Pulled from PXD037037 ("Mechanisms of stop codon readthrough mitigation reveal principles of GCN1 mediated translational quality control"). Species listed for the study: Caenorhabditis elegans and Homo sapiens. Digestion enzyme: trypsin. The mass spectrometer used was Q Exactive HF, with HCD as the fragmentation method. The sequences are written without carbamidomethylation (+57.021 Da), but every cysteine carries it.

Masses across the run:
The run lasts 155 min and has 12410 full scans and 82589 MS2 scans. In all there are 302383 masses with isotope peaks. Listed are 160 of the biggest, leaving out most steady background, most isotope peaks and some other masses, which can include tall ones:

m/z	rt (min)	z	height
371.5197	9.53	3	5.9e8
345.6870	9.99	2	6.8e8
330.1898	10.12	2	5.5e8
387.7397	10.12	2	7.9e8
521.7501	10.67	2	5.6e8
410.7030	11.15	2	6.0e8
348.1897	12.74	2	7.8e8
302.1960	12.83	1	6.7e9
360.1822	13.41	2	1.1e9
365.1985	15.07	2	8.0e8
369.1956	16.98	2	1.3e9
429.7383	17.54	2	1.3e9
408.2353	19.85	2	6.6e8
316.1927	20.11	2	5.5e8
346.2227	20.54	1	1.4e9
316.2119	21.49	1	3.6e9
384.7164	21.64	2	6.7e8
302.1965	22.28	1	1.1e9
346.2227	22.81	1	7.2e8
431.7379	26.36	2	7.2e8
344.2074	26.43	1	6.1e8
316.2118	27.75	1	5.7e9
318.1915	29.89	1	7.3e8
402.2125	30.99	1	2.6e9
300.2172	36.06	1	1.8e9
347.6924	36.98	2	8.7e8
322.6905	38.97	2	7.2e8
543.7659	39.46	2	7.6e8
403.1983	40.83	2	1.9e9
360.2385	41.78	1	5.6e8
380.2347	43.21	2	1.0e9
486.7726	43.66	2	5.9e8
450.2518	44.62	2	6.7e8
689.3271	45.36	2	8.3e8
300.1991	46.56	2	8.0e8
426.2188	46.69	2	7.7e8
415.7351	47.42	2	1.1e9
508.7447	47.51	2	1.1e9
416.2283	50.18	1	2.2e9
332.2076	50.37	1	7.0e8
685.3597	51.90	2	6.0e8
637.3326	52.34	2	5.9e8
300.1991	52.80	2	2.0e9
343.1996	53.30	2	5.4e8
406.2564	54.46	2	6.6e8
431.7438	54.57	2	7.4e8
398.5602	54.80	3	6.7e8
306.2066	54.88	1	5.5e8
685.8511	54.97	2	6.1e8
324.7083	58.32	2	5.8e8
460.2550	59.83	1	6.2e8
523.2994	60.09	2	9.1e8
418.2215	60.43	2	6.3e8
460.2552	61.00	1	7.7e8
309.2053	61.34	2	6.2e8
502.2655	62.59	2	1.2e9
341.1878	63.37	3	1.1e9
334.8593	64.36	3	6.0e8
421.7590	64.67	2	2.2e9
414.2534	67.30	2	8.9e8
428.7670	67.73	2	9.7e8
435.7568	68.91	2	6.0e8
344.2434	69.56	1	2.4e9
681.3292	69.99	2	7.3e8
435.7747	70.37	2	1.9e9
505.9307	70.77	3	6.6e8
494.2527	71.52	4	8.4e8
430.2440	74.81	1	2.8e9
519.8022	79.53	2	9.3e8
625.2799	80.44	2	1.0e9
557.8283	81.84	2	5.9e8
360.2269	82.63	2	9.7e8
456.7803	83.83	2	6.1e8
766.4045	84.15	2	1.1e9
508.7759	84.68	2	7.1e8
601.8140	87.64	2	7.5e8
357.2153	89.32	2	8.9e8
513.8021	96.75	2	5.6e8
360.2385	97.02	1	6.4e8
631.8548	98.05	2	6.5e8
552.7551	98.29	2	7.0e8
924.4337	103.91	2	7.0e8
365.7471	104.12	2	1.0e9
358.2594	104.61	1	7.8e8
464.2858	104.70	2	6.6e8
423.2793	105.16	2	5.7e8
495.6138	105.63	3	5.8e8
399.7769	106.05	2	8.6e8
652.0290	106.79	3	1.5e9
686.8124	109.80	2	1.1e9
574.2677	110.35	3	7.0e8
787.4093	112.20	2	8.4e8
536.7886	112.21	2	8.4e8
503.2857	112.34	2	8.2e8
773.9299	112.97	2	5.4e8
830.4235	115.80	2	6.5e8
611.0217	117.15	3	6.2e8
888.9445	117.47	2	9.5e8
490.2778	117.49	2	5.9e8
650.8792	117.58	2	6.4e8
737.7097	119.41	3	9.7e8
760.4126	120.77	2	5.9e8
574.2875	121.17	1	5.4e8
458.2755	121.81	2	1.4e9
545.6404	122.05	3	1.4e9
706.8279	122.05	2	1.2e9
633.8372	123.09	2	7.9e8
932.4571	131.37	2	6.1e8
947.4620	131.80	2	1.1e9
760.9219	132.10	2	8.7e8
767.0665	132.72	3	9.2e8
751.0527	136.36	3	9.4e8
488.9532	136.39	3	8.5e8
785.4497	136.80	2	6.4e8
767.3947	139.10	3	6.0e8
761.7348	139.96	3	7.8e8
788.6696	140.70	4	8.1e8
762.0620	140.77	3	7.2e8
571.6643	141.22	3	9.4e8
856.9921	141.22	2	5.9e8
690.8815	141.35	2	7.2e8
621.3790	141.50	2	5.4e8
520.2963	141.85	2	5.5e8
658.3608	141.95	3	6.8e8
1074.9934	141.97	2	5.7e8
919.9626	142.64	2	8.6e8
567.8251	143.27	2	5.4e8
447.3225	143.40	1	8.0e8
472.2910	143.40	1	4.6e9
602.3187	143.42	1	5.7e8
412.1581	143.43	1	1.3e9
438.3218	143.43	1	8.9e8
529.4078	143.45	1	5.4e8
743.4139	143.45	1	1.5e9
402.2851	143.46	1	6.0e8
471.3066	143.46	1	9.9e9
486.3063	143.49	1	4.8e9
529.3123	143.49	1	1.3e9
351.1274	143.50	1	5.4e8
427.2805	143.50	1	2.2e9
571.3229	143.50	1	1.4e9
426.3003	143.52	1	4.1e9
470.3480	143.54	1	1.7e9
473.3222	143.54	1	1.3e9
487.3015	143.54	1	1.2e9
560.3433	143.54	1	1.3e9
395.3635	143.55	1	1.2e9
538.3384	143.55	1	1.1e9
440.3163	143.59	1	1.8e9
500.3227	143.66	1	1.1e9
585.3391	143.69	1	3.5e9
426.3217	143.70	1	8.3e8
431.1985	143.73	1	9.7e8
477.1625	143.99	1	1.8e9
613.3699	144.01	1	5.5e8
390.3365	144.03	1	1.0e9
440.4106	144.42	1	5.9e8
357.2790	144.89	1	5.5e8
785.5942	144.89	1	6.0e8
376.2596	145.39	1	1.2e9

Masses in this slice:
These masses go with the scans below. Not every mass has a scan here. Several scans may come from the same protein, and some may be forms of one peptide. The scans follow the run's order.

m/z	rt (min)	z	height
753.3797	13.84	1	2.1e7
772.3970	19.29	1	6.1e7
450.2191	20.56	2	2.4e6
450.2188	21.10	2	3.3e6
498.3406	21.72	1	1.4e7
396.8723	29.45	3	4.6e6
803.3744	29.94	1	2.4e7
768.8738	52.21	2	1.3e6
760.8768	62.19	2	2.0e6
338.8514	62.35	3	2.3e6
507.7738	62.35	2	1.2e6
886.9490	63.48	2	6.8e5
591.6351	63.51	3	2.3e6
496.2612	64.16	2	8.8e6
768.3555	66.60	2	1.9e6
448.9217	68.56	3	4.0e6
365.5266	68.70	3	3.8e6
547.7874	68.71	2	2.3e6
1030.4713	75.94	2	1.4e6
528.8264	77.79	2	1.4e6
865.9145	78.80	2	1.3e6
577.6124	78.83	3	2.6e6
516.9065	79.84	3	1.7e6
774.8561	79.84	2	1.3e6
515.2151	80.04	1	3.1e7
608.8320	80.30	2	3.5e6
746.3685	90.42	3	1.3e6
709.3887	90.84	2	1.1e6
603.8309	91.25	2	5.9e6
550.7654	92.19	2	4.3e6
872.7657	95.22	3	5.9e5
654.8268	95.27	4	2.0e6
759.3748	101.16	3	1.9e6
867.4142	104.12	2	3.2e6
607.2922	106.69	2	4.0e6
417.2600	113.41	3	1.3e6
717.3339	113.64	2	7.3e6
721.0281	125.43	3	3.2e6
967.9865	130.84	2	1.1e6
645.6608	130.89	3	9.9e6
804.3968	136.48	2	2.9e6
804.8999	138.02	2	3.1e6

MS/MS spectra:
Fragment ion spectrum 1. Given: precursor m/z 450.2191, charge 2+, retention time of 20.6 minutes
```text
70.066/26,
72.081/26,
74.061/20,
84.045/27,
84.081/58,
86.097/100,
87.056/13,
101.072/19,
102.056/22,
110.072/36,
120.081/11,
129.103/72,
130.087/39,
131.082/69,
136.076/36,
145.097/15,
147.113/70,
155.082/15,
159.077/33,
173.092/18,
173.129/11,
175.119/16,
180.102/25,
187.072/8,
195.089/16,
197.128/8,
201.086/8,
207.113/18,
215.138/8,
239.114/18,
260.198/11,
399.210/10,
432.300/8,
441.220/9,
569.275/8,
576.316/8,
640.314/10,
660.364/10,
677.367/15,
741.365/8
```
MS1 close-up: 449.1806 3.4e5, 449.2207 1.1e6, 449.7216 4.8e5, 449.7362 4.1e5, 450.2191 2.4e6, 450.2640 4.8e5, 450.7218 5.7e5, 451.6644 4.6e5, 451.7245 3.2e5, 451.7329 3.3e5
Putative peptide: SATAQM[+15.9949]FK
Reliability: confident
Assignments: 147.113 y1; 441.220 y3; 569.275 y4; 640.314 y5; 741.365 y6; 159.077 b2; 129.103 y1-18; 130.087 y1-17; 576.316 y5-64; 677.367 y6-64; 131.082 a2; 74.061 imm. T; 84.045 imm. Q-17; 84.081 imm. K-17; 101.072 imm. Q; 120.081 imm. F

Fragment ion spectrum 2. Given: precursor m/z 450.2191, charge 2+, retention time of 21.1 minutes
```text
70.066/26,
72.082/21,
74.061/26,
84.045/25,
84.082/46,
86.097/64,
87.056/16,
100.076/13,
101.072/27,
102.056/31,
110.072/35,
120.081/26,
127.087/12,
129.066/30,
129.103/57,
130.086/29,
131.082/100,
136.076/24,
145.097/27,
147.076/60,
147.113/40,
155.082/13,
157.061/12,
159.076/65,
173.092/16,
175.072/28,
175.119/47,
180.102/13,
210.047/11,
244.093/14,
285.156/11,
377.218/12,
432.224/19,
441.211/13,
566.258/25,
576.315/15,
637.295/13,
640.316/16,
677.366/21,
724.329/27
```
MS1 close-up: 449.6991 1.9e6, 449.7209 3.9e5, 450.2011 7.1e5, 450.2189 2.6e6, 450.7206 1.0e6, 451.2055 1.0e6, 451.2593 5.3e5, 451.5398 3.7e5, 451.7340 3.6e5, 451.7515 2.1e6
Same precursor as scan 1. Recurring here: that scan's b2, y1, y3 and y5.
Putative peptide: SATAQM[+15.9949]FK
Reliability: confident
Assignments: 147.113 y1; 441.211 y3; 640.316 y5; 159.076 b2; 129.103 y1-18; 130.086 y1-17; 377.218 y3-64; 576.315 y5-64; 677.366 y6-64; 724.329 y6-17; 131.082 a2; 74.061 imm. T; 84.045 imm. Q-17; 84.082 imm. K-17; 101.072 imm. Q; 120.081 imm. F

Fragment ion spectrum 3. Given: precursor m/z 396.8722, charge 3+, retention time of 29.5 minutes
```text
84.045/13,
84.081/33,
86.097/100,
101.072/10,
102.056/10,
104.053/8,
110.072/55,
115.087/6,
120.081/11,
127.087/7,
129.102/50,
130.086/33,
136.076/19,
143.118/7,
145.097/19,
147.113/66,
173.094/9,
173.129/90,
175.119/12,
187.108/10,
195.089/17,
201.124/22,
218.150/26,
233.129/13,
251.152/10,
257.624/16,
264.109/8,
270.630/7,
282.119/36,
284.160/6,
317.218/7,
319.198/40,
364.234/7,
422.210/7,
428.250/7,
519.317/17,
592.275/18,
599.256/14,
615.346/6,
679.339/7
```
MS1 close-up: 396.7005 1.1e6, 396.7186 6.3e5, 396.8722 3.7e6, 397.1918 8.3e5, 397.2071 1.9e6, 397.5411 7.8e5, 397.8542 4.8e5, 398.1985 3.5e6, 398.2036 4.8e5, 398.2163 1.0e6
Putative peptide: SGHPYGASITAK
Reliability: confident
Assignments: 147.113 y1; 218.150 y2; 319.198 y3; 519.317 y5; 282.119 b3; 599.256 b6; 129.102 y1-18; 130.086 y1-17; 201.124 y2-17; 251.152 y5-18^2; 264.109 b3-18; 145.097 internal-TA-28; 173.094 internal-TA; 195.089 internal-GH; 84.081 imm. K-17; 86.097 imm. L/I; 110.072 imm. H; 136.076 imm. Y

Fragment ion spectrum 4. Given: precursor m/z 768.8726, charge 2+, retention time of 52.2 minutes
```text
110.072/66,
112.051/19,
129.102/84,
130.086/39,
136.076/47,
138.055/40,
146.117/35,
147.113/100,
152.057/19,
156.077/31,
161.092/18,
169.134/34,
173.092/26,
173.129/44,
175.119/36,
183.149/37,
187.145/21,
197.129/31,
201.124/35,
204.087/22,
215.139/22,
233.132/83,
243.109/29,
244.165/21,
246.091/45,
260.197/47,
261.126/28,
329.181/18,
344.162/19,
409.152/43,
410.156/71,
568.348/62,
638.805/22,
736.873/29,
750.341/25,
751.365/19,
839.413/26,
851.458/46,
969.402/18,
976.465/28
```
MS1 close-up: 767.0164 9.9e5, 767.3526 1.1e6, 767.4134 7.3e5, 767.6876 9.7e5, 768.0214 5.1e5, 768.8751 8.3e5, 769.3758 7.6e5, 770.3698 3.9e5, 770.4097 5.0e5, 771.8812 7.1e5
Putative peptide: M[+15.9949]ITAQHYASEEIK
Reliability: fairly confident
Assignments: 147.113 y1; 260.197 y2; 839.413 y7; 976.465 y8; 638.805 y11^2; 261.126 b2; 129.102 y1-18; 130.086 y1-17; 197.129 b2-64; 344.162 b3-18; 233.132 a2; 736.873 parent-64^2; 110.072 imm. H; 136.076 imm. Y

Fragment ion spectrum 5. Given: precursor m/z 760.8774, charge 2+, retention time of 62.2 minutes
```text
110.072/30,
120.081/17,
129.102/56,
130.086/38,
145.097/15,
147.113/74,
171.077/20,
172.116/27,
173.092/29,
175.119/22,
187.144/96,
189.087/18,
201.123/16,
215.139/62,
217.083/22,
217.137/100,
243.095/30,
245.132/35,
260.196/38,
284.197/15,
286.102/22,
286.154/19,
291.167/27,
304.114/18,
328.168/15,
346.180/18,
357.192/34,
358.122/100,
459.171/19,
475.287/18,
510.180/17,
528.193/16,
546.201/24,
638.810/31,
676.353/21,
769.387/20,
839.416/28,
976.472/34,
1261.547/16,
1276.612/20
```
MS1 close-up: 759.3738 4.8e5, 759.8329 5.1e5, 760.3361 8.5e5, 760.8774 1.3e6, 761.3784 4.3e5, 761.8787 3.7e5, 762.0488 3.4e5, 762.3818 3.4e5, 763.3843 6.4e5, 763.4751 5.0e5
Relative to scan 4, this peptide measures about 15.99 Da lighter. Recurring here: that scan's y1, y2, y7, y8 and y11^2. Shifted by that mass: that scan's b2 to 245.132.
Putative peptide: MITAQHYASEEIK
Reliability: confident
Assignments: 147.113 y1; 260.196 y2; 676.353 y6; 839.416 y7; 976.472 y8; 1276.612 y11; 638.810 y11^2; 245.132 b2; 346.180 b3; 1261.547 b11; 129.102 y1-18; 130.086 y1-17; 328.168 b3-18; 217.137 a2; 110.072 imm. H

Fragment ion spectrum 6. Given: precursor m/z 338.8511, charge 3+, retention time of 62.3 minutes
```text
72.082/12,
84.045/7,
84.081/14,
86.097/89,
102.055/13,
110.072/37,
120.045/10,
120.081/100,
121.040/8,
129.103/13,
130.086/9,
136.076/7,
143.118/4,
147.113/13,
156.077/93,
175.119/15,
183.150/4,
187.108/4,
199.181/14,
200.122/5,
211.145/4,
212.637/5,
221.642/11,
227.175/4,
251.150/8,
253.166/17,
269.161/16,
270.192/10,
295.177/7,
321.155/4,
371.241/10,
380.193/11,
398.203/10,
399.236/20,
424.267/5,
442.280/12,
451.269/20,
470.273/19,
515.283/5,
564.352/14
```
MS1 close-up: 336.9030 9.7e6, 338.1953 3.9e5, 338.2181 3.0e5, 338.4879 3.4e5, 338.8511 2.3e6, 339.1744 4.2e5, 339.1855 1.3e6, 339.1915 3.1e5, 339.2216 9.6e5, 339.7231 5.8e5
Putative peptide: LREAFELH
Reliability: confident
Assignments: 156.077 y1; 269.161 y2; 398.203 y3; 270.192 b2; 399.236 b3; 200.122 b3^2; 470.273 b4; 251.150 y2-18; 380.193 y3-18; 253.166 b2-17; 371.241 a3; 442.280 a4; 84.045 imm. E-18; 86.097 imm. L/I; 102.055 imm. E; 110.072 imm. H; 120.081 imm. F

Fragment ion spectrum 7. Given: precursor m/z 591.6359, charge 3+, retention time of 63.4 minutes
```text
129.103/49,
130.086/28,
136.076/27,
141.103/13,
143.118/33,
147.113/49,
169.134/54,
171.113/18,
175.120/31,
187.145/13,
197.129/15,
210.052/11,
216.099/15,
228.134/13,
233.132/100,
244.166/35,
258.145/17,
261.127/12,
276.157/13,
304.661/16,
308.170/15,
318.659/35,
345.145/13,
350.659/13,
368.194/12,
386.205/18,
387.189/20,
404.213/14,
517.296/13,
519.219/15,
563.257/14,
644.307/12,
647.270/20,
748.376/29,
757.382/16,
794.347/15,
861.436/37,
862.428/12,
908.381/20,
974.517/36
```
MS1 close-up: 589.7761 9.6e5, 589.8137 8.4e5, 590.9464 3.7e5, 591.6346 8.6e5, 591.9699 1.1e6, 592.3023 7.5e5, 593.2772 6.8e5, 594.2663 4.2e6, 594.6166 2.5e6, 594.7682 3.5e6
Putative peptide: M[+15.9949]IQSSHVLSQEIQEK
Reliability: confident
Assignments: 147.113 y1; 276.157 y2; 404.213 y3; 517.296 y4; 861.436 y7; 974.517 y8; 261.127 b2; 563.257 b5; 350.659 b6^2; 129.103 y1-18; 130.086 y1-17; 258.145 y2-18; 386.205 y3-18; 387.189 y3-17; 757.382 y6-17; 748.376 y13-17^2; 197.129 b2-64; 233.132 a2; 216.099 internal-QS

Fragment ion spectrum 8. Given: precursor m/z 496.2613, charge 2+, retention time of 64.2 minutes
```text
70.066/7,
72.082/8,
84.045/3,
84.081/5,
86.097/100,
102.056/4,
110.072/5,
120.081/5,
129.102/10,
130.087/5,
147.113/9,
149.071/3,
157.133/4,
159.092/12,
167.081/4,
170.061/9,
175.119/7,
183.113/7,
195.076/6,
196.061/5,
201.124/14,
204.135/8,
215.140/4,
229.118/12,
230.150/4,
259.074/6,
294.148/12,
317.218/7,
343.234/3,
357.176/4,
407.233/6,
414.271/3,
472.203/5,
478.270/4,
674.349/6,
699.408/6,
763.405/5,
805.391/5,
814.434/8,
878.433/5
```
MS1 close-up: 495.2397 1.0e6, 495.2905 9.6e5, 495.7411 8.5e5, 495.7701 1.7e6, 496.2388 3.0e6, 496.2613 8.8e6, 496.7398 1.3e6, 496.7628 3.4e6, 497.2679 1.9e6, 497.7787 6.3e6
Putative peptide: IDGDLALM[+15.9949]K
Reliability: confident
Assignments: 147.113 y1; 294.148 y2; 407.233 y3; 478.270 y4; 763.405 y7; 878.433 y8; 229.118 b2; 129.102 y1-18; 130.087 y1-17; 230.150 y2-64; 343.234 y3-64; 414.271 y4-64; 699.408 y7-64; 814.434 y8-64; 201.124 a2; 357.176 internal-GDLA; 84.081 imm. K-17; 86.097 imm. L/I

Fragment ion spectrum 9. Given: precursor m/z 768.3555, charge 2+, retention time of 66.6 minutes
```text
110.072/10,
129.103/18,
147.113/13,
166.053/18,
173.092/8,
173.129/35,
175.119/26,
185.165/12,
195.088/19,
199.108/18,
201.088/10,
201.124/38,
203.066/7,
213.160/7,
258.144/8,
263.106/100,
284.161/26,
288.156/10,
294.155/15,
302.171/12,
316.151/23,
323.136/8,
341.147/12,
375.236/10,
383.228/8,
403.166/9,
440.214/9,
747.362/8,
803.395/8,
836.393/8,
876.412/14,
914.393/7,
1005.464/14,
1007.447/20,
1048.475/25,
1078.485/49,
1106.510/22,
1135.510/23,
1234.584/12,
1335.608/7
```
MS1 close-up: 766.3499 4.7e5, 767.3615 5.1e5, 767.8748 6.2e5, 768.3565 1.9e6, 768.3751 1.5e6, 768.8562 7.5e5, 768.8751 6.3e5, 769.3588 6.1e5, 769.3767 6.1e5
Putative peptide: EATGVAMEQEDLSR
Reliability: confident
Assignments: 175.119 y1; 375.236 y3; 747.362 y6; 876.412 y7; 1007.447 y8; 1078.485 y9; 1234.584 y11; 1335.608 y12; 201.088 b2; 341.147 b4-18; 440.214 b5-18; 173.092 a2; 258.144 internal-TGV; 316.151 internal-DLS

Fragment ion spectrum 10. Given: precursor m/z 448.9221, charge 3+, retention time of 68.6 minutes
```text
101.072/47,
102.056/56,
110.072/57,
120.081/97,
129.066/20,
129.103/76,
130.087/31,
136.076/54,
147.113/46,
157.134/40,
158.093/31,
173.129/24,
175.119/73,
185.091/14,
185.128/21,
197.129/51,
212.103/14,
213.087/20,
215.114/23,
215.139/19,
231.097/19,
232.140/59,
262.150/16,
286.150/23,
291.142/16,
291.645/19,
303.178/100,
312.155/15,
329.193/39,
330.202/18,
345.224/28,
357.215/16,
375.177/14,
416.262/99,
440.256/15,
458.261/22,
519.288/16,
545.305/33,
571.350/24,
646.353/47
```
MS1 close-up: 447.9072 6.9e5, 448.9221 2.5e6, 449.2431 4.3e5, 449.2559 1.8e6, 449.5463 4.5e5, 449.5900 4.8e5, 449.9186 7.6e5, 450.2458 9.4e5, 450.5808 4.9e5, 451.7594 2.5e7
Putative peptide: KLDTLQTEIAGR
Reliability: confident
Assignments: 175.119 y1; 232.140 y2; 303.178 y3; 416.262 y4; 545.305 y5; 646.353 y6; 357.215 b3; 458.261 b4; 571.350 b5; 158.093 y1-17; 215.114 y2-17; 286.150 y3-17; 101.072 imm. Q; 102.056 imm. E

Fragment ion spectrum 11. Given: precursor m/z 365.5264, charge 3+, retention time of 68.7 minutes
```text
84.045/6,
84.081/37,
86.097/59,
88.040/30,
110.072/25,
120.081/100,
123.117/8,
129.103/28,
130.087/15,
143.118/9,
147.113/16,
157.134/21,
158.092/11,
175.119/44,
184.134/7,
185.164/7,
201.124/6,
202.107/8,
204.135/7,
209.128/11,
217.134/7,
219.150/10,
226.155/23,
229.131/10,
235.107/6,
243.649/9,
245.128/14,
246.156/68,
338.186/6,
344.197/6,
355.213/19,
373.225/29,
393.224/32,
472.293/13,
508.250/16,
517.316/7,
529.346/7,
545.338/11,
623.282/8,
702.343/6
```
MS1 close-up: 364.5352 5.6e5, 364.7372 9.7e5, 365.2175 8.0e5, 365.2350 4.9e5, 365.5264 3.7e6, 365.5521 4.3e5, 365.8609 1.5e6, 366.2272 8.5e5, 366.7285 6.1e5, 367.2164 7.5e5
Putative peptide: KPFVDDFAR
Reliability: confident
Assignments: 175.119 y1; 246.156 y2; 393.224 y3; 508.250 y4; 623.282 y5; 226.155 b2; 373.225 b3; 472.293 b4; 702.343 b6; 158.092 y1-17; 229.131 y2-17; 209.128 b2-17; 355.213 b3-18; 217.134 internal-PF-28; 245.128 internal-PF; 344.197 internal-PFV; 84.081 imm. K-17; 88.040 imm. D; 120.081 imm. F

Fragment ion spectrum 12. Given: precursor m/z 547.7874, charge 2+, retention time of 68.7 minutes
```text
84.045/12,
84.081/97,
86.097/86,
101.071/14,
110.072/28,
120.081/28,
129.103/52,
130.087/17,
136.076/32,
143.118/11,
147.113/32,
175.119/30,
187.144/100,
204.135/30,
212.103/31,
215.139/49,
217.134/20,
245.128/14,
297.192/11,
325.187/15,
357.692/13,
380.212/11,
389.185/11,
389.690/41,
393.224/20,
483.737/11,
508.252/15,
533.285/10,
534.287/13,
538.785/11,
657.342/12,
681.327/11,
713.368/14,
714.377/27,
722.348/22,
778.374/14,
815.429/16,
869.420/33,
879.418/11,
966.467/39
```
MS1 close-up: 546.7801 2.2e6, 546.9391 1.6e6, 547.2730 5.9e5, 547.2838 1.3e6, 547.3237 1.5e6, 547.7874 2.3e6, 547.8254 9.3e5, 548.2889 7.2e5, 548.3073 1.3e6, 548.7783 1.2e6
Same neutral mass as scan 11, in a different charge state and at about the same time. Recurring here: that scan's y1, y3 and y4.
Putative peptide: KPFVDDFAR
Reliability: confident
Assignments: 175.119 y1; 393.224 y3; 508.252 y4; 722.348 y6; 869.420 y7; 966.467 y8; 483.737 y8^2; 538.785 parent-18^2; 84.081 imm. K-17; 120.081 imm. F

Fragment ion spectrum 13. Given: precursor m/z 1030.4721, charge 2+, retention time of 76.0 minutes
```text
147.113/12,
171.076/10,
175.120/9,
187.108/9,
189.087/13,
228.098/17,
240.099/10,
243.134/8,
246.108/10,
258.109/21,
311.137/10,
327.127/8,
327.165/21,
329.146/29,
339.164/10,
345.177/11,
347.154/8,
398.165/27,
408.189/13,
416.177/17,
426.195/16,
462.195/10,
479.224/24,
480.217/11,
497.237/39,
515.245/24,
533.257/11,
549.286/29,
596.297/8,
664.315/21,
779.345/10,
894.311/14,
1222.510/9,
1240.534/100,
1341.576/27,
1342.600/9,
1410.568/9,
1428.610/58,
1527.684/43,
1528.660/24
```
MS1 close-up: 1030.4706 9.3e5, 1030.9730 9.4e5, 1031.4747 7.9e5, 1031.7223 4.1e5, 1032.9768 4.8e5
Putative peptide: STSASVVSTPSNYDDSDSIK
Reliability: confident
Assignments: 147.113 y1; 549.286 y5; 664.315 y6; 779.345 y7; 1240.534 y11; 1341.576 y12; 1428.610 y13; 1527.684 y14; 189.087 b2; 347.154 b4; 533.257 b6; 1222.510 y11-18; 171.076 b2-18; 258.109 b3-18; 329.146 b4-18; 416.177 b5-18; 515.245 b6-18; 187.108 internal-SV; 228.098 internal-SAS-18; 246.108 internal-SAS; 345.177 internal-SASV; 462.195 internal-PSNY

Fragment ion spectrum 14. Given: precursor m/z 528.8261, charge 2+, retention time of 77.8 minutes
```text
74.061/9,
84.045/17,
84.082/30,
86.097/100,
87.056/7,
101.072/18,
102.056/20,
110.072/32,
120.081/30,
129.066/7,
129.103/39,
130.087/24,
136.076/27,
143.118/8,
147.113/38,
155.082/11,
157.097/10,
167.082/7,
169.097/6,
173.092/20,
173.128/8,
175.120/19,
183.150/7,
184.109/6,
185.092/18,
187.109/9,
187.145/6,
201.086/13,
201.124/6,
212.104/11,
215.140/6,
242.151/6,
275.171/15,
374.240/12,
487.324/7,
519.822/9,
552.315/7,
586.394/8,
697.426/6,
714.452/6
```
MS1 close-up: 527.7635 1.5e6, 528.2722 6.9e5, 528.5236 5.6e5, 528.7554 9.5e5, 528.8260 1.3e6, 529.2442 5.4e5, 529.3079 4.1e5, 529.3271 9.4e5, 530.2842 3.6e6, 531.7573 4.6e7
Putative peptide: unknown

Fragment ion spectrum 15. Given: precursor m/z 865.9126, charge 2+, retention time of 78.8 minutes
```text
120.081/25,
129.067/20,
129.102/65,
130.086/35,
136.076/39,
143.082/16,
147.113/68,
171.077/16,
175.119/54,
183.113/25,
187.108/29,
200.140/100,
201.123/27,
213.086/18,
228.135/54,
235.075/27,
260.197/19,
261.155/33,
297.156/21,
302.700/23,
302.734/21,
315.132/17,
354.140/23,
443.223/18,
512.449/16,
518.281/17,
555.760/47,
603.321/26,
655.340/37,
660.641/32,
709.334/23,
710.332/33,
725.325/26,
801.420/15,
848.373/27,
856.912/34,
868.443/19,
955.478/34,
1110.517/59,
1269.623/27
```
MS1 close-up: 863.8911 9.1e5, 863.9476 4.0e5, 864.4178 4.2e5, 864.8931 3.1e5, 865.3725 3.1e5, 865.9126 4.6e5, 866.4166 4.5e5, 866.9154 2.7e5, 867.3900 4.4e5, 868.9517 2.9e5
Putative peptide: NISM[+15.9949]WQSNVHEELK
Reliability: confident
Assignments: 147.113 y1; 260.197 y2; 518.281 y4; 655.340 y5; 868.443 y7; 955.478 y8; 1269.623 y10; 228.135 b2; 129.102 y1-18; 130.086 y1-17; 297.156 b3-18; 200.140 a2; 856.912 parent-18^2

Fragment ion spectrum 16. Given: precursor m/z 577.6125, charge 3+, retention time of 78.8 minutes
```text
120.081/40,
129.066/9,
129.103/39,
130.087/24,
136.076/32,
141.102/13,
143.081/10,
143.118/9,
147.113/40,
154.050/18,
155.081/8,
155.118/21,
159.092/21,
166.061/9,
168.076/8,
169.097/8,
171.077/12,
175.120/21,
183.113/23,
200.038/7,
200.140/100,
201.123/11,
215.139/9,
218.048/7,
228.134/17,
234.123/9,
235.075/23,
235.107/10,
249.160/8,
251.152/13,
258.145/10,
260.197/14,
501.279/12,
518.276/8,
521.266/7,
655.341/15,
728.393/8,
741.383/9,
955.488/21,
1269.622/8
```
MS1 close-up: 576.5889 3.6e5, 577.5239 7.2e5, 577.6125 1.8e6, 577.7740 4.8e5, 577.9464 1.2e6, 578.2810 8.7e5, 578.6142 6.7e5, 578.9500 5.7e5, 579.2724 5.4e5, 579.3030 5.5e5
The same neutral mass as scan 15, in a different charge state and at about the same time. Shared peaks include that scan's b2, y1, y2, y5, y8 and y10.
Putative peptide: NISM[+15.9949]WQSNVHEELK
Reliability: confident
Assignments: 147.113 y1; 260.197 y2; 655.341 y5; 955.488 y8; 1269.622 y10; 228.134 b2; 129.103 y1-18; 130.087 y1-17; 200.140 a2; 159.092 imm. W

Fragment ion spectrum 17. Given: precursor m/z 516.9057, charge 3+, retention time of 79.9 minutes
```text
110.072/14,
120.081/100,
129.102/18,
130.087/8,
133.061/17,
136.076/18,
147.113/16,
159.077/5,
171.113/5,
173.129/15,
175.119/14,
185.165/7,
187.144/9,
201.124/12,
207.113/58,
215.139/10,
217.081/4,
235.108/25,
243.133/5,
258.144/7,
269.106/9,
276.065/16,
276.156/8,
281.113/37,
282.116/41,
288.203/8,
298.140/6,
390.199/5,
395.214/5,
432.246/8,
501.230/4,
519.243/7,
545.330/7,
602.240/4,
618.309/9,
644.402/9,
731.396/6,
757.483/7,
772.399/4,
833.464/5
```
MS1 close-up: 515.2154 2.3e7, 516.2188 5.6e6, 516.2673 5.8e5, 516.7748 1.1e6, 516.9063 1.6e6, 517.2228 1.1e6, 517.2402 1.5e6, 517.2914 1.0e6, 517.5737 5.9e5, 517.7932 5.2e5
Putative peptide: HMAFDSELVENEK
Reliability: confident
Assignments: 147.113 y1; 276.156 y2; 390.199 y3; 519.243 y4; 618.309 y5; 731.396 y6; 269.106 b2; 602.240 b5; 129.102 y1-18; 130.087 y1-17; 258.144 y2-18; 501.230 y4-18; 235.108 b4-18^2; 110.072 imm. H; 120.081 imm. F

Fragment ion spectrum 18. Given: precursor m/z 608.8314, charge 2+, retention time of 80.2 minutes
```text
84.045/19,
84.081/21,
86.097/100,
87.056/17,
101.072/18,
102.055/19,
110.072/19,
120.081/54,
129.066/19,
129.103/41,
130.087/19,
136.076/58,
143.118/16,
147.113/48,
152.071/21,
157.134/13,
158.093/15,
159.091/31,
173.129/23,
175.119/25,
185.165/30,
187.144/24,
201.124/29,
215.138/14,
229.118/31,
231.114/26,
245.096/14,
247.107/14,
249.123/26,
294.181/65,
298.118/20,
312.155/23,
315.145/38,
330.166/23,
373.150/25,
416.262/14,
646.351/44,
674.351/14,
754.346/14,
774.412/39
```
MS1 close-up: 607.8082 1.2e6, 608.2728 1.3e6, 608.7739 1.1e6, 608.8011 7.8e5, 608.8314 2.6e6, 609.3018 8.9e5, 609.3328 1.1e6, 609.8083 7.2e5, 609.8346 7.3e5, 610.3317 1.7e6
Compared with scan 10, this peptide measures about 128.10 Da lighter. Recurring here: scan 10's y1, y4 and y6. Shifted by that mass: scan 10's b3 to 229.118 (b2 here), b4 to 330.166 (b3 here).
Putative peptide: LDTLQTEIAGR
Reliability: confident
Assignments: 175.119 y1; 416.262 y4; 646.351 y6; 774.412 y7; 229.118 b2; 330.166 b3; 158.093 y1-17; 312.155 b3-18; 201.124 a2; 84.045 imm. E-18; 86.097 imm. L/I; 101.072 imm. Q; 102.055 imm. E

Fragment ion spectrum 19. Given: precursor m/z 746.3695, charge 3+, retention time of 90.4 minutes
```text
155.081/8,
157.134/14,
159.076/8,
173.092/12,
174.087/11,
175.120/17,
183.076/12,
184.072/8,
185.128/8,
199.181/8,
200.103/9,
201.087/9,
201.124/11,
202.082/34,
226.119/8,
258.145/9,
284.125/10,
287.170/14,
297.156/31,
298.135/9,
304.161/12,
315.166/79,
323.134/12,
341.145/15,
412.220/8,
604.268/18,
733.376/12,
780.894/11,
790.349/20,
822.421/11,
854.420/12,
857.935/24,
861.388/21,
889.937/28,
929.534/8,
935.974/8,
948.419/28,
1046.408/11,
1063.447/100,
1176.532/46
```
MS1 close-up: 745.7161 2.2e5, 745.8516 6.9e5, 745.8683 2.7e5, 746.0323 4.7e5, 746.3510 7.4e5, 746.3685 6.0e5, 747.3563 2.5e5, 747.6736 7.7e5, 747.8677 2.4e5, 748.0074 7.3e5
Putative peptide: EATGVAM[+15.9949]EQEDLSRADLASVK with an M+1 precursor
Reliability: tentative
Assignments: 780.894 y14^2; 854.420 y15^2; 889.937 y16^2; 201.087 b2; 822.421 y15-64^2; 857.935 y16-64^2; 183.076 b2-18; 284.125 b3-18; 341.145 b4-18; 173.092 a2

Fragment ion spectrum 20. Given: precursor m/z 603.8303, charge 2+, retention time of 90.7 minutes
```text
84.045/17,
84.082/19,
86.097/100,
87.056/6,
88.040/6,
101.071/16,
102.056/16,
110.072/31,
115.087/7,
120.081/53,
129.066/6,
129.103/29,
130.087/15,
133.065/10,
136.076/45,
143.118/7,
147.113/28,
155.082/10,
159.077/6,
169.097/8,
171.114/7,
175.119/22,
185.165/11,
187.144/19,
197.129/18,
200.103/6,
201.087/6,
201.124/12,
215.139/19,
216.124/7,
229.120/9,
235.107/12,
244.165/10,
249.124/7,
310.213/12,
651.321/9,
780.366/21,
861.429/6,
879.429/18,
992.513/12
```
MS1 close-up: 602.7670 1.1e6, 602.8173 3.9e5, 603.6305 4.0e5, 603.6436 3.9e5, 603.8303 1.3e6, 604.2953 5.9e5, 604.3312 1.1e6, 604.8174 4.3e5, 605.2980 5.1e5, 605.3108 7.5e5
Putative peptide: LTLVEQNFSR
Reliability: confident
Assignments: 175.119 y1; 651.321 y5; 780.366 y6; 879.429 y7; 992.513 y8; 215.139 b2; 861.429 y7-18; 197.129 b2-18; 310.213 b3-18; 187.144 a2; 201.124 internal-VE-28; 229.120 internal-VE; 235.107 internal-FS; 84.045 imm. E-18; 86.097 imm. L/I; 87.056 imm. N; 101.071 imm. Q; 102.056 imm. E; 120.081 imm. F

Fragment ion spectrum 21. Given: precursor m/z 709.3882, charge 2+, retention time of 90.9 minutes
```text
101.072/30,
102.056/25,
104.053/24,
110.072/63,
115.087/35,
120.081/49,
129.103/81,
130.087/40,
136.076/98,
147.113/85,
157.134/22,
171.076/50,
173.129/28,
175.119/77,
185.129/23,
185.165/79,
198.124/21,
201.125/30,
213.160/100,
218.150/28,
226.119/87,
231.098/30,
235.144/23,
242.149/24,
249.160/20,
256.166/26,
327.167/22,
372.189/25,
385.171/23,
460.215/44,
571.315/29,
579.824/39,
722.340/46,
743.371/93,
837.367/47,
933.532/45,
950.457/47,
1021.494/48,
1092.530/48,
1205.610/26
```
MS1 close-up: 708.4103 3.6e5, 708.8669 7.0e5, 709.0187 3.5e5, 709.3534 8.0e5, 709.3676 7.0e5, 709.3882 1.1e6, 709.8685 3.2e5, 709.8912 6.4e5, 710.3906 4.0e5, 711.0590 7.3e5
Putative peptide: VLLAAIDQGTSSSR
Reliability: confident
Assignments: 175.119 y1; 722.340 y7; 837.367 y8; 950.457 y9; 1021.494 y10; 1092.530 y11; 1205.610 y12; 213.160 b2; 185.165 a2; 256.166 internal-LAA; 101.072 imm. Q

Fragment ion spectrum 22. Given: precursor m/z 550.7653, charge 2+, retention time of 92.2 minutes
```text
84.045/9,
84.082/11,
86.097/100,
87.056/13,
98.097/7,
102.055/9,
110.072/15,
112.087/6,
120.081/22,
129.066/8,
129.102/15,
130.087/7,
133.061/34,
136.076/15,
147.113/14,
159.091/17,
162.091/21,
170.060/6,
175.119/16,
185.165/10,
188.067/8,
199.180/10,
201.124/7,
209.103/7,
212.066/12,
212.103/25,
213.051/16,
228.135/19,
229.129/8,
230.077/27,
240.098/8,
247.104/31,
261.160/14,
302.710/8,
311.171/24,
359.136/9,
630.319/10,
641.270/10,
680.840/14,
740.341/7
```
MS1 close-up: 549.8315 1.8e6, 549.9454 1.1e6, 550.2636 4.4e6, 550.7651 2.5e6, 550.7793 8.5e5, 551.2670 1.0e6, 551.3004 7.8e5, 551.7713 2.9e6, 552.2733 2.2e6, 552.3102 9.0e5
Putative peptide: WGDAPNVINN with an M+1 precursor
Reliability: confident
Assignments: 133.061 y1; 247.104 y2; 359.136 b3; 641.270 b6; 740.341 b7; 230.077 y2-17; 311.171 internal-PNV; 86.097 imm. L/I; 87.056 imm. N; 159.091 imm. W

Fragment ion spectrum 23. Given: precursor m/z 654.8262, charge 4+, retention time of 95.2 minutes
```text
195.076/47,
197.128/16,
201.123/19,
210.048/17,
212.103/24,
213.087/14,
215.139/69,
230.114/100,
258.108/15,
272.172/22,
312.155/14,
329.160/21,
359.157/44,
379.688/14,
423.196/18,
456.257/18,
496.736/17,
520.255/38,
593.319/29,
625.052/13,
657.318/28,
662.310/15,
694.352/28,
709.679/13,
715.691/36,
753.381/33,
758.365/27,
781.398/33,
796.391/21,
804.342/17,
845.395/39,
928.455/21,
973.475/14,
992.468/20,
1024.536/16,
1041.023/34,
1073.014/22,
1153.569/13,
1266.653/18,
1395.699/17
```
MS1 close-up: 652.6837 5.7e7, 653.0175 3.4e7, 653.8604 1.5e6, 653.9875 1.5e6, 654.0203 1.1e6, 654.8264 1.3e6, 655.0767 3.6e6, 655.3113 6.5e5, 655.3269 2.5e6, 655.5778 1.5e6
Putative peptide: TQEISLLRPSPSGEEFSTHTM[+15.9949]PR
Reliability: fairly confident
Assignments: 272.172 y2; 520.255 y4; 657.318 y5; 329.160 y5^2; 758.365 y6; 379.688 y6^2; 845.395 y7; 423.196 y7^2; 992.468 y8; 496.736 y8^2; 1073.014 y19^2; 715.691 y19^3; 753.381 y20^3; 796.391 y21^3; 230.114 b2; 359.157 b3; 456.257 y4-64; 593.319 y5-64; 781.398 y7-64; 1041.023 y19-64^2; 212.103 b2-18; 213.087 b2-17; 201.123 internal-IS; 258.108 internal-QE

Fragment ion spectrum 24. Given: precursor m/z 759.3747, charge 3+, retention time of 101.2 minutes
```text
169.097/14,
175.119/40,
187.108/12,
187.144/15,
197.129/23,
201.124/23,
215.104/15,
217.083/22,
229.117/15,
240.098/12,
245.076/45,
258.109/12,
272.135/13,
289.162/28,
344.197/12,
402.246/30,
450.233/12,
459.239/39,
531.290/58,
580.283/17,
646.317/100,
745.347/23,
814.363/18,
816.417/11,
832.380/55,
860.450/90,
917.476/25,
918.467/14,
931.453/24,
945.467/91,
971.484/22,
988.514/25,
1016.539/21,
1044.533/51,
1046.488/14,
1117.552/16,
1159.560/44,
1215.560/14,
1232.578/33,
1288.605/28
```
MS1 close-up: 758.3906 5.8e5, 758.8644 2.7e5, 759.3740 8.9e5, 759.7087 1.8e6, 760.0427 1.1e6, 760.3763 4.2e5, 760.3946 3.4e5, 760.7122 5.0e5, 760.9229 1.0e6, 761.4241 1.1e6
Putative peptide: LDGTRSDSIVDEQTLDEINR
Reliability: confident
Assignments: 175.119 y1; 289.162 y2; 402.246 y3; 531.290 y4; 646.317 y5; 860.450 y7; 988.514 y8; 1117.552 y9; 1232.578 y10; 229.117 b2; 745.347 b7; 832.380 b8; 945.467 b9; 1044.533 b10; 1159.560 b11; 580.283 b11^2; 1288.605 b12; 272.135 y2-17; 971.484 y8-17; 1215.560 y10-17; 201.124 a2; 917.476 a9; 1016.539 a10; 187.108 internal-VD-28; 215.104 internal-VD; 217.083 internal-DE-28; 240.098 internal-EQ-18; 245.076 internal-DE; 258.109 internal-EQ

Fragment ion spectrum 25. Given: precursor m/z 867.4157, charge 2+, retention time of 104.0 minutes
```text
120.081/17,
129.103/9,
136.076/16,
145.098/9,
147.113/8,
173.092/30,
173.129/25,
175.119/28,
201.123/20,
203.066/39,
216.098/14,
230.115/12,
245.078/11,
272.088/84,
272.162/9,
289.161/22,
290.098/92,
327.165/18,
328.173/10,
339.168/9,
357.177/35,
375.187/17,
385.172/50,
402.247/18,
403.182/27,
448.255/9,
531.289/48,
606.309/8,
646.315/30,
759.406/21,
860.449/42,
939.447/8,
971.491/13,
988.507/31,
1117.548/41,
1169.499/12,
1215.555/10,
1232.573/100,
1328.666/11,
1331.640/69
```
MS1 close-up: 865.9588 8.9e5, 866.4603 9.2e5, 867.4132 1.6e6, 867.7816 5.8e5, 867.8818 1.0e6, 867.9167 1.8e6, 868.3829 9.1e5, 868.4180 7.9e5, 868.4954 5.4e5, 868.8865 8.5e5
Against scan 24, the neutral mass is about 542.29 Da lighter. The peaks in common include that scan's y2, y3, y4, y5, y7, y8, y9 and y10. Shifted by that mass: that scan's b7 to 203.066 (b2 here), b8 to 290.098 (b3 here), b9 to 403.182 (b4 here).
Putative peptide: SDSIVDEQTLDEINR
Reliability: confident
Assignments: 175.119 y1; 289.161 y2; 402.247 y3; 531.289 y4; 646.315 y5; 759.406 y6; 860.449 y7; 988.507 y8; 1117.548 y9; 1232.573 y10; 1331.640 y11; 203.066 b2; 290.098 b3; 403.182 b4; 1215.555 y10-17; 272.088 b3-18; 385.172 b4-18; 375.187 a4; 173.129 internal-SI-28; 201.123 internal-SI; 230.115 internal-QT; 245.078 internal-DE; 339.168 internal-EIN-18; 357.177 internal-EIN
Another precursor seems to contribute: TAVFM[+15.9949]DDGEFSSGLDK, 2+, precursor 867.88. Ions: 147.113 y1; 173.092 b2; 272.162 b3; 606.309 y6; 939.447 y9; 1169.499 y11

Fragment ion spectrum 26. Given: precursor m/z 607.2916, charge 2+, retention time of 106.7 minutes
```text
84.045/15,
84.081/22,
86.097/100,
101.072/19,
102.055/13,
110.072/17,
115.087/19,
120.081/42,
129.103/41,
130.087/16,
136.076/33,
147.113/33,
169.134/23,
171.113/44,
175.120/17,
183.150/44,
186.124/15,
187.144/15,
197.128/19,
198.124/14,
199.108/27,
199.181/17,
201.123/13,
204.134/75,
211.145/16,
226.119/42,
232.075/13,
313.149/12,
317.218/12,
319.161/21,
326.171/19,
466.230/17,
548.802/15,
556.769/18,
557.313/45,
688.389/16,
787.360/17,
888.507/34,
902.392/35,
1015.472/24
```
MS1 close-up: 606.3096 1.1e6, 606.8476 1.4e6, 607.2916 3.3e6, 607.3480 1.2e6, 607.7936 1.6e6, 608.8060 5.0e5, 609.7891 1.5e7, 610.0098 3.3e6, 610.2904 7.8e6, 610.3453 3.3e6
Putative peptide: TPLDSSFFDGK
Reliability: confident
Assignments: 147.113 y1; 204.134 y2; 319.161 y3; 466.230 y4; 787.360 y7; 902.392 y8; 1015.472 y9; 556.769 y10^2; 199.108 b2; 129.103 y1-18; 130.087 y1-17; 186.124 y2-18; 171.113 a2; 183.150 internal-PL-28; 211.145 internal-PL; 326.171 internal-PLD; 84.081 imm. K-17; 86.097 imm. L/I; 120.081 imm. F

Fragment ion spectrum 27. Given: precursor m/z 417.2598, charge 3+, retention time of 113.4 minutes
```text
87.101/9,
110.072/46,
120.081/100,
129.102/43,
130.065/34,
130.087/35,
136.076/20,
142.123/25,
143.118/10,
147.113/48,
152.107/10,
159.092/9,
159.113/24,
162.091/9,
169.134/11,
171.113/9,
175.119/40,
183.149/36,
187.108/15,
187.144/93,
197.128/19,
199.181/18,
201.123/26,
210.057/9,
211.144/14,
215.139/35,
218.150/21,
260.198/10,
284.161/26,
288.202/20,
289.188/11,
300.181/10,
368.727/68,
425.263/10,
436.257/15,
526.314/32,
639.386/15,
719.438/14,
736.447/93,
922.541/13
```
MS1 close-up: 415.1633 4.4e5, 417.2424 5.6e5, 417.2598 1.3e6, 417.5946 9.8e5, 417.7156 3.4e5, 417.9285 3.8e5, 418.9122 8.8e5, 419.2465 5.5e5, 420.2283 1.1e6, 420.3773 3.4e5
Putative peptide: LTLSVPITHIR
Reliability: confident
Assignments: 175.119 y1; 288.202 y2; 425.263 y3; 526.314 y4; 639.386 y5; 736.447 y6; 368.727 y6^2; 922.541 y8; 215.139 b2; 197.128 b2-18; 187.144 a2; 159.113 internal-SV-28; 183.149 internal-PI-28; 187.108 internal-SV; 201.123 internal-LS; 211.144 internal-PI; 284.161 internal-SVP; 110.072 imm. H

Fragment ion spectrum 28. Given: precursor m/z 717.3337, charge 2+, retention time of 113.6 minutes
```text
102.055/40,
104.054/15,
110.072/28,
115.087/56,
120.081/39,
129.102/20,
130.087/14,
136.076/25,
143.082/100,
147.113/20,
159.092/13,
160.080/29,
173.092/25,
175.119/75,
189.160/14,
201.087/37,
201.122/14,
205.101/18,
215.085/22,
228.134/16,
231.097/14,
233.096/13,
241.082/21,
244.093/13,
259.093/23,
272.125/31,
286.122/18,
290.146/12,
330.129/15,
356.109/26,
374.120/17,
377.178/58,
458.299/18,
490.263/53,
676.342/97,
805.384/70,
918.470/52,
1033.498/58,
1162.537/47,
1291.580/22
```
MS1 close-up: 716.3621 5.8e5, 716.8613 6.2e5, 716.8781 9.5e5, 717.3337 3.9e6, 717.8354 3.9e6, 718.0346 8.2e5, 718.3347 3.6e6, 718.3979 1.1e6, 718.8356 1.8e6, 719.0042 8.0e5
Putative peptide: AAEEDLEWLSDR
Reliability: confident
Assignments: 175.119 y1; 290.146 y2; 377.178 y3; 490.263 y4; 676.342 y5; 805.384 y6; 918.470 y7; 1033.498 y8; 1162.537 y9; 1291.580 y10; 143.082 b2; 272.125 b3; 115.087 a2; 173.092 internal-AE-28; 201.087 internal-AE; 201.122 internal-LS; 231.097 internal-EE-28; 241.082 internal-EE-18; 259.093 internal-EE; 330.129 internal-AEE; 356.109 internal-EED-18; 374.120 internal-EED; 102.055 imm. E; 159.092 imm. W

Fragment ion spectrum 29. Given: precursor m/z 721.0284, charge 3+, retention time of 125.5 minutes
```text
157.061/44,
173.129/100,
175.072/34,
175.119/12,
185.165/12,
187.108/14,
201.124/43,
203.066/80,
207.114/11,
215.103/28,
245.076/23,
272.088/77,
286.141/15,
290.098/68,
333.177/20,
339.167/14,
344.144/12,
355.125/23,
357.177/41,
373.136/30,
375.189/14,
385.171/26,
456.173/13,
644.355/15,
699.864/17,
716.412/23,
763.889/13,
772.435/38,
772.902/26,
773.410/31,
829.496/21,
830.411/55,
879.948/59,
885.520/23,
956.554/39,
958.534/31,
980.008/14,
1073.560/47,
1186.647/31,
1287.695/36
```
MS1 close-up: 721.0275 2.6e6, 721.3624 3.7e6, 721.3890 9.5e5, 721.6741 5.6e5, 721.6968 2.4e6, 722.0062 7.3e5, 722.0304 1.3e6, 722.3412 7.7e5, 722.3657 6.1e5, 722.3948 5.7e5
Relative to scan 25, this peptide measures about 427.25 Da heavier. Recurring here: scan 25's b2 and b3. Shifted by that mass: that scan's y2 to 716.412 (y6 here), y3 to 829.496 (y7 here), y4 to 958.534 (y8 here), y5 to 1073.560 (y9 here), y6 to 1186.647 (y10 here).
Putative peptide: SDSIVDEQTLDEINRLGEK
Reliability: confident
Assignments: 333.177 y3; 716.412 y6; 829.496 y7; 958.534 y8; 1073.560 y9; 1186.647 y10; 1287.695 y11; 644.355 y11^2; 772.902 y13^2; 830.411 y14^2; 879.948 y15^2; 980.008 y17^2; 203.066 b2; 290.098 b3; 699.864 y12-17^2; 763.889 y13-18^2; 272.088 b3-18; 385.171 b4-18; 175.072 a2; 173.129 internal-SI-28; 187.108 internal-VD-28; 201.124 internal-SI; 215.103 internal-VD; 245.076 internal-DE; 339.167 internal-EIN-18; 344.144 internal-VDE; 355.125 internal-DEQ-18; 357.177 internal-EIN; 373.136 internal-DEQ; 773.410 y13^2+i

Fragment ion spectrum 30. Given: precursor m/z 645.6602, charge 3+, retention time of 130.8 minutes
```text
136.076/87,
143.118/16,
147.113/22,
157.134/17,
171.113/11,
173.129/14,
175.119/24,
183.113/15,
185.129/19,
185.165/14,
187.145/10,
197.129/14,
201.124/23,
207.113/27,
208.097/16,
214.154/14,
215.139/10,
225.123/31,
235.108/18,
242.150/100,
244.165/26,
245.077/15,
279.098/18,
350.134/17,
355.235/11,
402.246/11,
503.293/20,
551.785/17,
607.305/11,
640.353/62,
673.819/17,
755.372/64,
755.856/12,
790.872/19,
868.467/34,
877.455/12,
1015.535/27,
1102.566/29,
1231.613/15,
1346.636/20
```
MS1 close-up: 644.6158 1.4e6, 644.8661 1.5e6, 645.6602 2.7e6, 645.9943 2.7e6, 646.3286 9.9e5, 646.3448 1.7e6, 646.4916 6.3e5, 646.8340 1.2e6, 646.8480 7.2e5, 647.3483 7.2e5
Putative peptide: LQLAYDESFLDHTNLR
Reliability: confident
Assignments: 175.119 y1; 402.246 y3; 503.293 y4; 640.353 y5; 868.467 y7; 1015.535 y8; 1102.566 y9; 551.785 y9^2; 1231.613 y10; 1346.636 y11; 673.819 y11^2; 790.872 y13^2; 242.150 b2; 355.235 b3; 607.305 y10-18^2; 225.123 b2-17; 214.154 a2; 157.134 internal-LA-28; 185.129 internal-LA; 207.113 internal-AY-28; 235.108 internal-AY; 245.077 internal-DE; 279.098 internal-YD; 350.134 internal-AYD; 136.076 imm. Y

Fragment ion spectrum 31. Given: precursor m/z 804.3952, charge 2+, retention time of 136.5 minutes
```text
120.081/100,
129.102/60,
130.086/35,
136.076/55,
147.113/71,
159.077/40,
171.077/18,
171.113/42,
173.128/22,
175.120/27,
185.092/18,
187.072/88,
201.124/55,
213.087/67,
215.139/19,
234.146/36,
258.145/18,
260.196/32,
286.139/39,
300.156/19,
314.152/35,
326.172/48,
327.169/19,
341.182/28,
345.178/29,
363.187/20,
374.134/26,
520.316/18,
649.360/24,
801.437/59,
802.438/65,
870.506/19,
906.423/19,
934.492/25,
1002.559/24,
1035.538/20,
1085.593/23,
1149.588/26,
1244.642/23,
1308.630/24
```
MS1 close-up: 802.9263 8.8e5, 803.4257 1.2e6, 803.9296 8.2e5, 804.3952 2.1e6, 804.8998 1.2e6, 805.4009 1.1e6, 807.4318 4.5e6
Putative peptide: GELGDTTDAVEM[+15.9949]LIK
Reliability: confident
Assignments: 147.113 y1; 260.196 y2; 520.316 y4; 649.360 y5; 934.492 y8; 1035.538 y9; 1308.630 y12; 187.072 b2; 300.156 b3; 129.102 y1-18; 130.086 y1-17; 802.438 y7-17; 1244.642 y12-64; 159.077 a2; 286.139 internal-LGD

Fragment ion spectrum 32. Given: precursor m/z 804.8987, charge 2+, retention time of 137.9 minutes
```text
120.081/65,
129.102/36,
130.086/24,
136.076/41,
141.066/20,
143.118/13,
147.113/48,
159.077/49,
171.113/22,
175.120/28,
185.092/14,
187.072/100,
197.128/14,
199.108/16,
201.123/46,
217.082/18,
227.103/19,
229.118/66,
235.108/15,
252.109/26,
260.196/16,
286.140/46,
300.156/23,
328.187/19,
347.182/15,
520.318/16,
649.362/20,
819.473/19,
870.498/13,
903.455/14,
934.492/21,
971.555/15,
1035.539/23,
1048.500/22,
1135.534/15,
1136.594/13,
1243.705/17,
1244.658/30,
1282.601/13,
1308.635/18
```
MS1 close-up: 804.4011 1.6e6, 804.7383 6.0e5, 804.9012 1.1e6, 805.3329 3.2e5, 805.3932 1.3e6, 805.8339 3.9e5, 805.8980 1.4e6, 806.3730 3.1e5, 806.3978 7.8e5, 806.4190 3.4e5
Putative peptide: GELGDTTDAVEM[+15.9949]LIK with an M+1 precursor
Reliability: confident
Assignments: 147.113 y1; 260.196 y2; 520.318 y4; 649.362 y5; 819.473 y7; 934.492 y8; 1035.539 y9; 1136.594 y10; 1308.635 y12; 187.072 b2; 300.156 b3; 129.102 y1-18; 130.086 y1-17; 870.498 y8-64; 159.077 a2; 286.140 internal-LGD

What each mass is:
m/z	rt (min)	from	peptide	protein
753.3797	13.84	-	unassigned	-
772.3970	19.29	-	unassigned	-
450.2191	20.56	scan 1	SATAQM[+15.9949]FK	thn-2
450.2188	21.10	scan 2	SATAQM[+15.9949]FK	thn-2
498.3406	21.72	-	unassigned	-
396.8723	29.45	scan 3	SGHPYGASITAK	sma-1
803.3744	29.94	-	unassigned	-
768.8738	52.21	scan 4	M[+15.9949]ITAQHYASEEIK	sma-1
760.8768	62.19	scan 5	MITAQHYASEEIK	sma-1
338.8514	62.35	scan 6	LREAFELH	sma-1
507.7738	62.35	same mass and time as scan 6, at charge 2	LREAFELH	sma-1
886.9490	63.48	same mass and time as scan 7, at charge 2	M[+15.9949]IQSSHVLSQEIQEK	sma-1
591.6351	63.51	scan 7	M[+15.9949]IQSSHVLSQEIQEK	sma-1
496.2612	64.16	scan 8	IDGDLALM[+15.9949]K	try-14
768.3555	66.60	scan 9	EATGVAMEQEDLSR	sma-1
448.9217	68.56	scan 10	KLDTLQTEIAGR	sma-1
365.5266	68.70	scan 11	KPFVDDFAR	sma-1
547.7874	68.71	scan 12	KPFVDDFAR	sma-1
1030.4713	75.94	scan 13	STSASVVSTPSNYDDSDSIK	sma-1
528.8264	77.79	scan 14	unassigned	-
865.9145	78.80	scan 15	NISM[+15.9949]WQSNVHEELK	sma-1
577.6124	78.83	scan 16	NISM[+15.9949]WQSNVHEELK	sma-1
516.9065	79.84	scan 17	HMAFDSELVENEK	sma-1
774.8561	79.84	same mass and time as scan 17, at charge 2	HMAFDSELVENEK	sma-1
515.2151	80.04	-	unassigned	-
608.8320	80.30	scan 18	LDTLQTEIAGR	sma-1
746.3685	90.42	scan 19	EATGVAM[+15.9949]EQEDLSRADLASVK with an M+1 precursor (uncertain)	sma-1, if the peptide is right
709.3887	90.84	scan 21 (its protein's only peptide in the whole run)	VLLAAIDQGTSSSR	R11F4.1 (rests on one peptide)
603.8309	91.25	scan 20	LTLVEQNFSR	sma-1
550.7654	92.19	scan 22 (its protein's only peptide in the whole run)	WGDAPNVINN with an M+1 precursor	vha-17 (rests on one peptide)
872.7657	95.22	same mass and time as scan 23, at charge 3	TQEISLLRPSPSGEEFSTHTM[+15.9949]PR	sma-1
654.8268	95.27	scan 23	TQEISLLRPSPSGEEFSTHTM[+15.9949]PR	sma-1
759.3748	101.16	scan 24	LDGTRSDSIVDEQTLDEINR	sma-1
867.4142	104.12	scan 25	SDSIVDEQTLDEINR	sma-1
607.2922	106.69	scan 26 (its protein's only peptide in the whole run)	TPLDSSFFDGK	pir-1 (rests on one peptide)
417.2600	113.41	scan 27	LTLSVPITHIR	vps-13d
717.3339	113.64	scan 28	AAEEDLEWLSDR	sma-1
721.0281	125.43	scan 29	SDSIVDEQTLDEINRLGEK	sma-1
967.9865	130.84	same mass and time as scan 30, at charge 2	LQLAYDESFLDHTNLR	sma-1
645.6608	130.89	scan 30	LQLAYDESFLDHTNLR	sma-1
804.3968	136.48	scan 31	GELGDTTDAVEM[+15.9949]LIK	sma-1
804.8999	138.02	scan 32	GELGDTTDAVEM[+15.9949]LIK with an M+1 precursor	sma-1

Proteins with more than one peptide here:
- Scans 3, 4, 5, 6, 7, 9, 10, 11, 12, 13, 15, 16, 17, 18, 20, 23, 24, 25, 28, 29, 30, 31 and 32: 19 peptides of Spectrin beta chain (sma-1, G5EFW3). These scans cover residues 2153-2165, 2269-2282, 2449-2472, 2751-2765, 2851-2866, 2872-2884, 2932-2939, 2977-2988, 3050-3061, 3323-3334, 3380-3393, 3523-3531, 3536-3550, 3639-3648, 3691-3713 and 4127-4146 of its 4166 residues. Scan 19 may belong here too.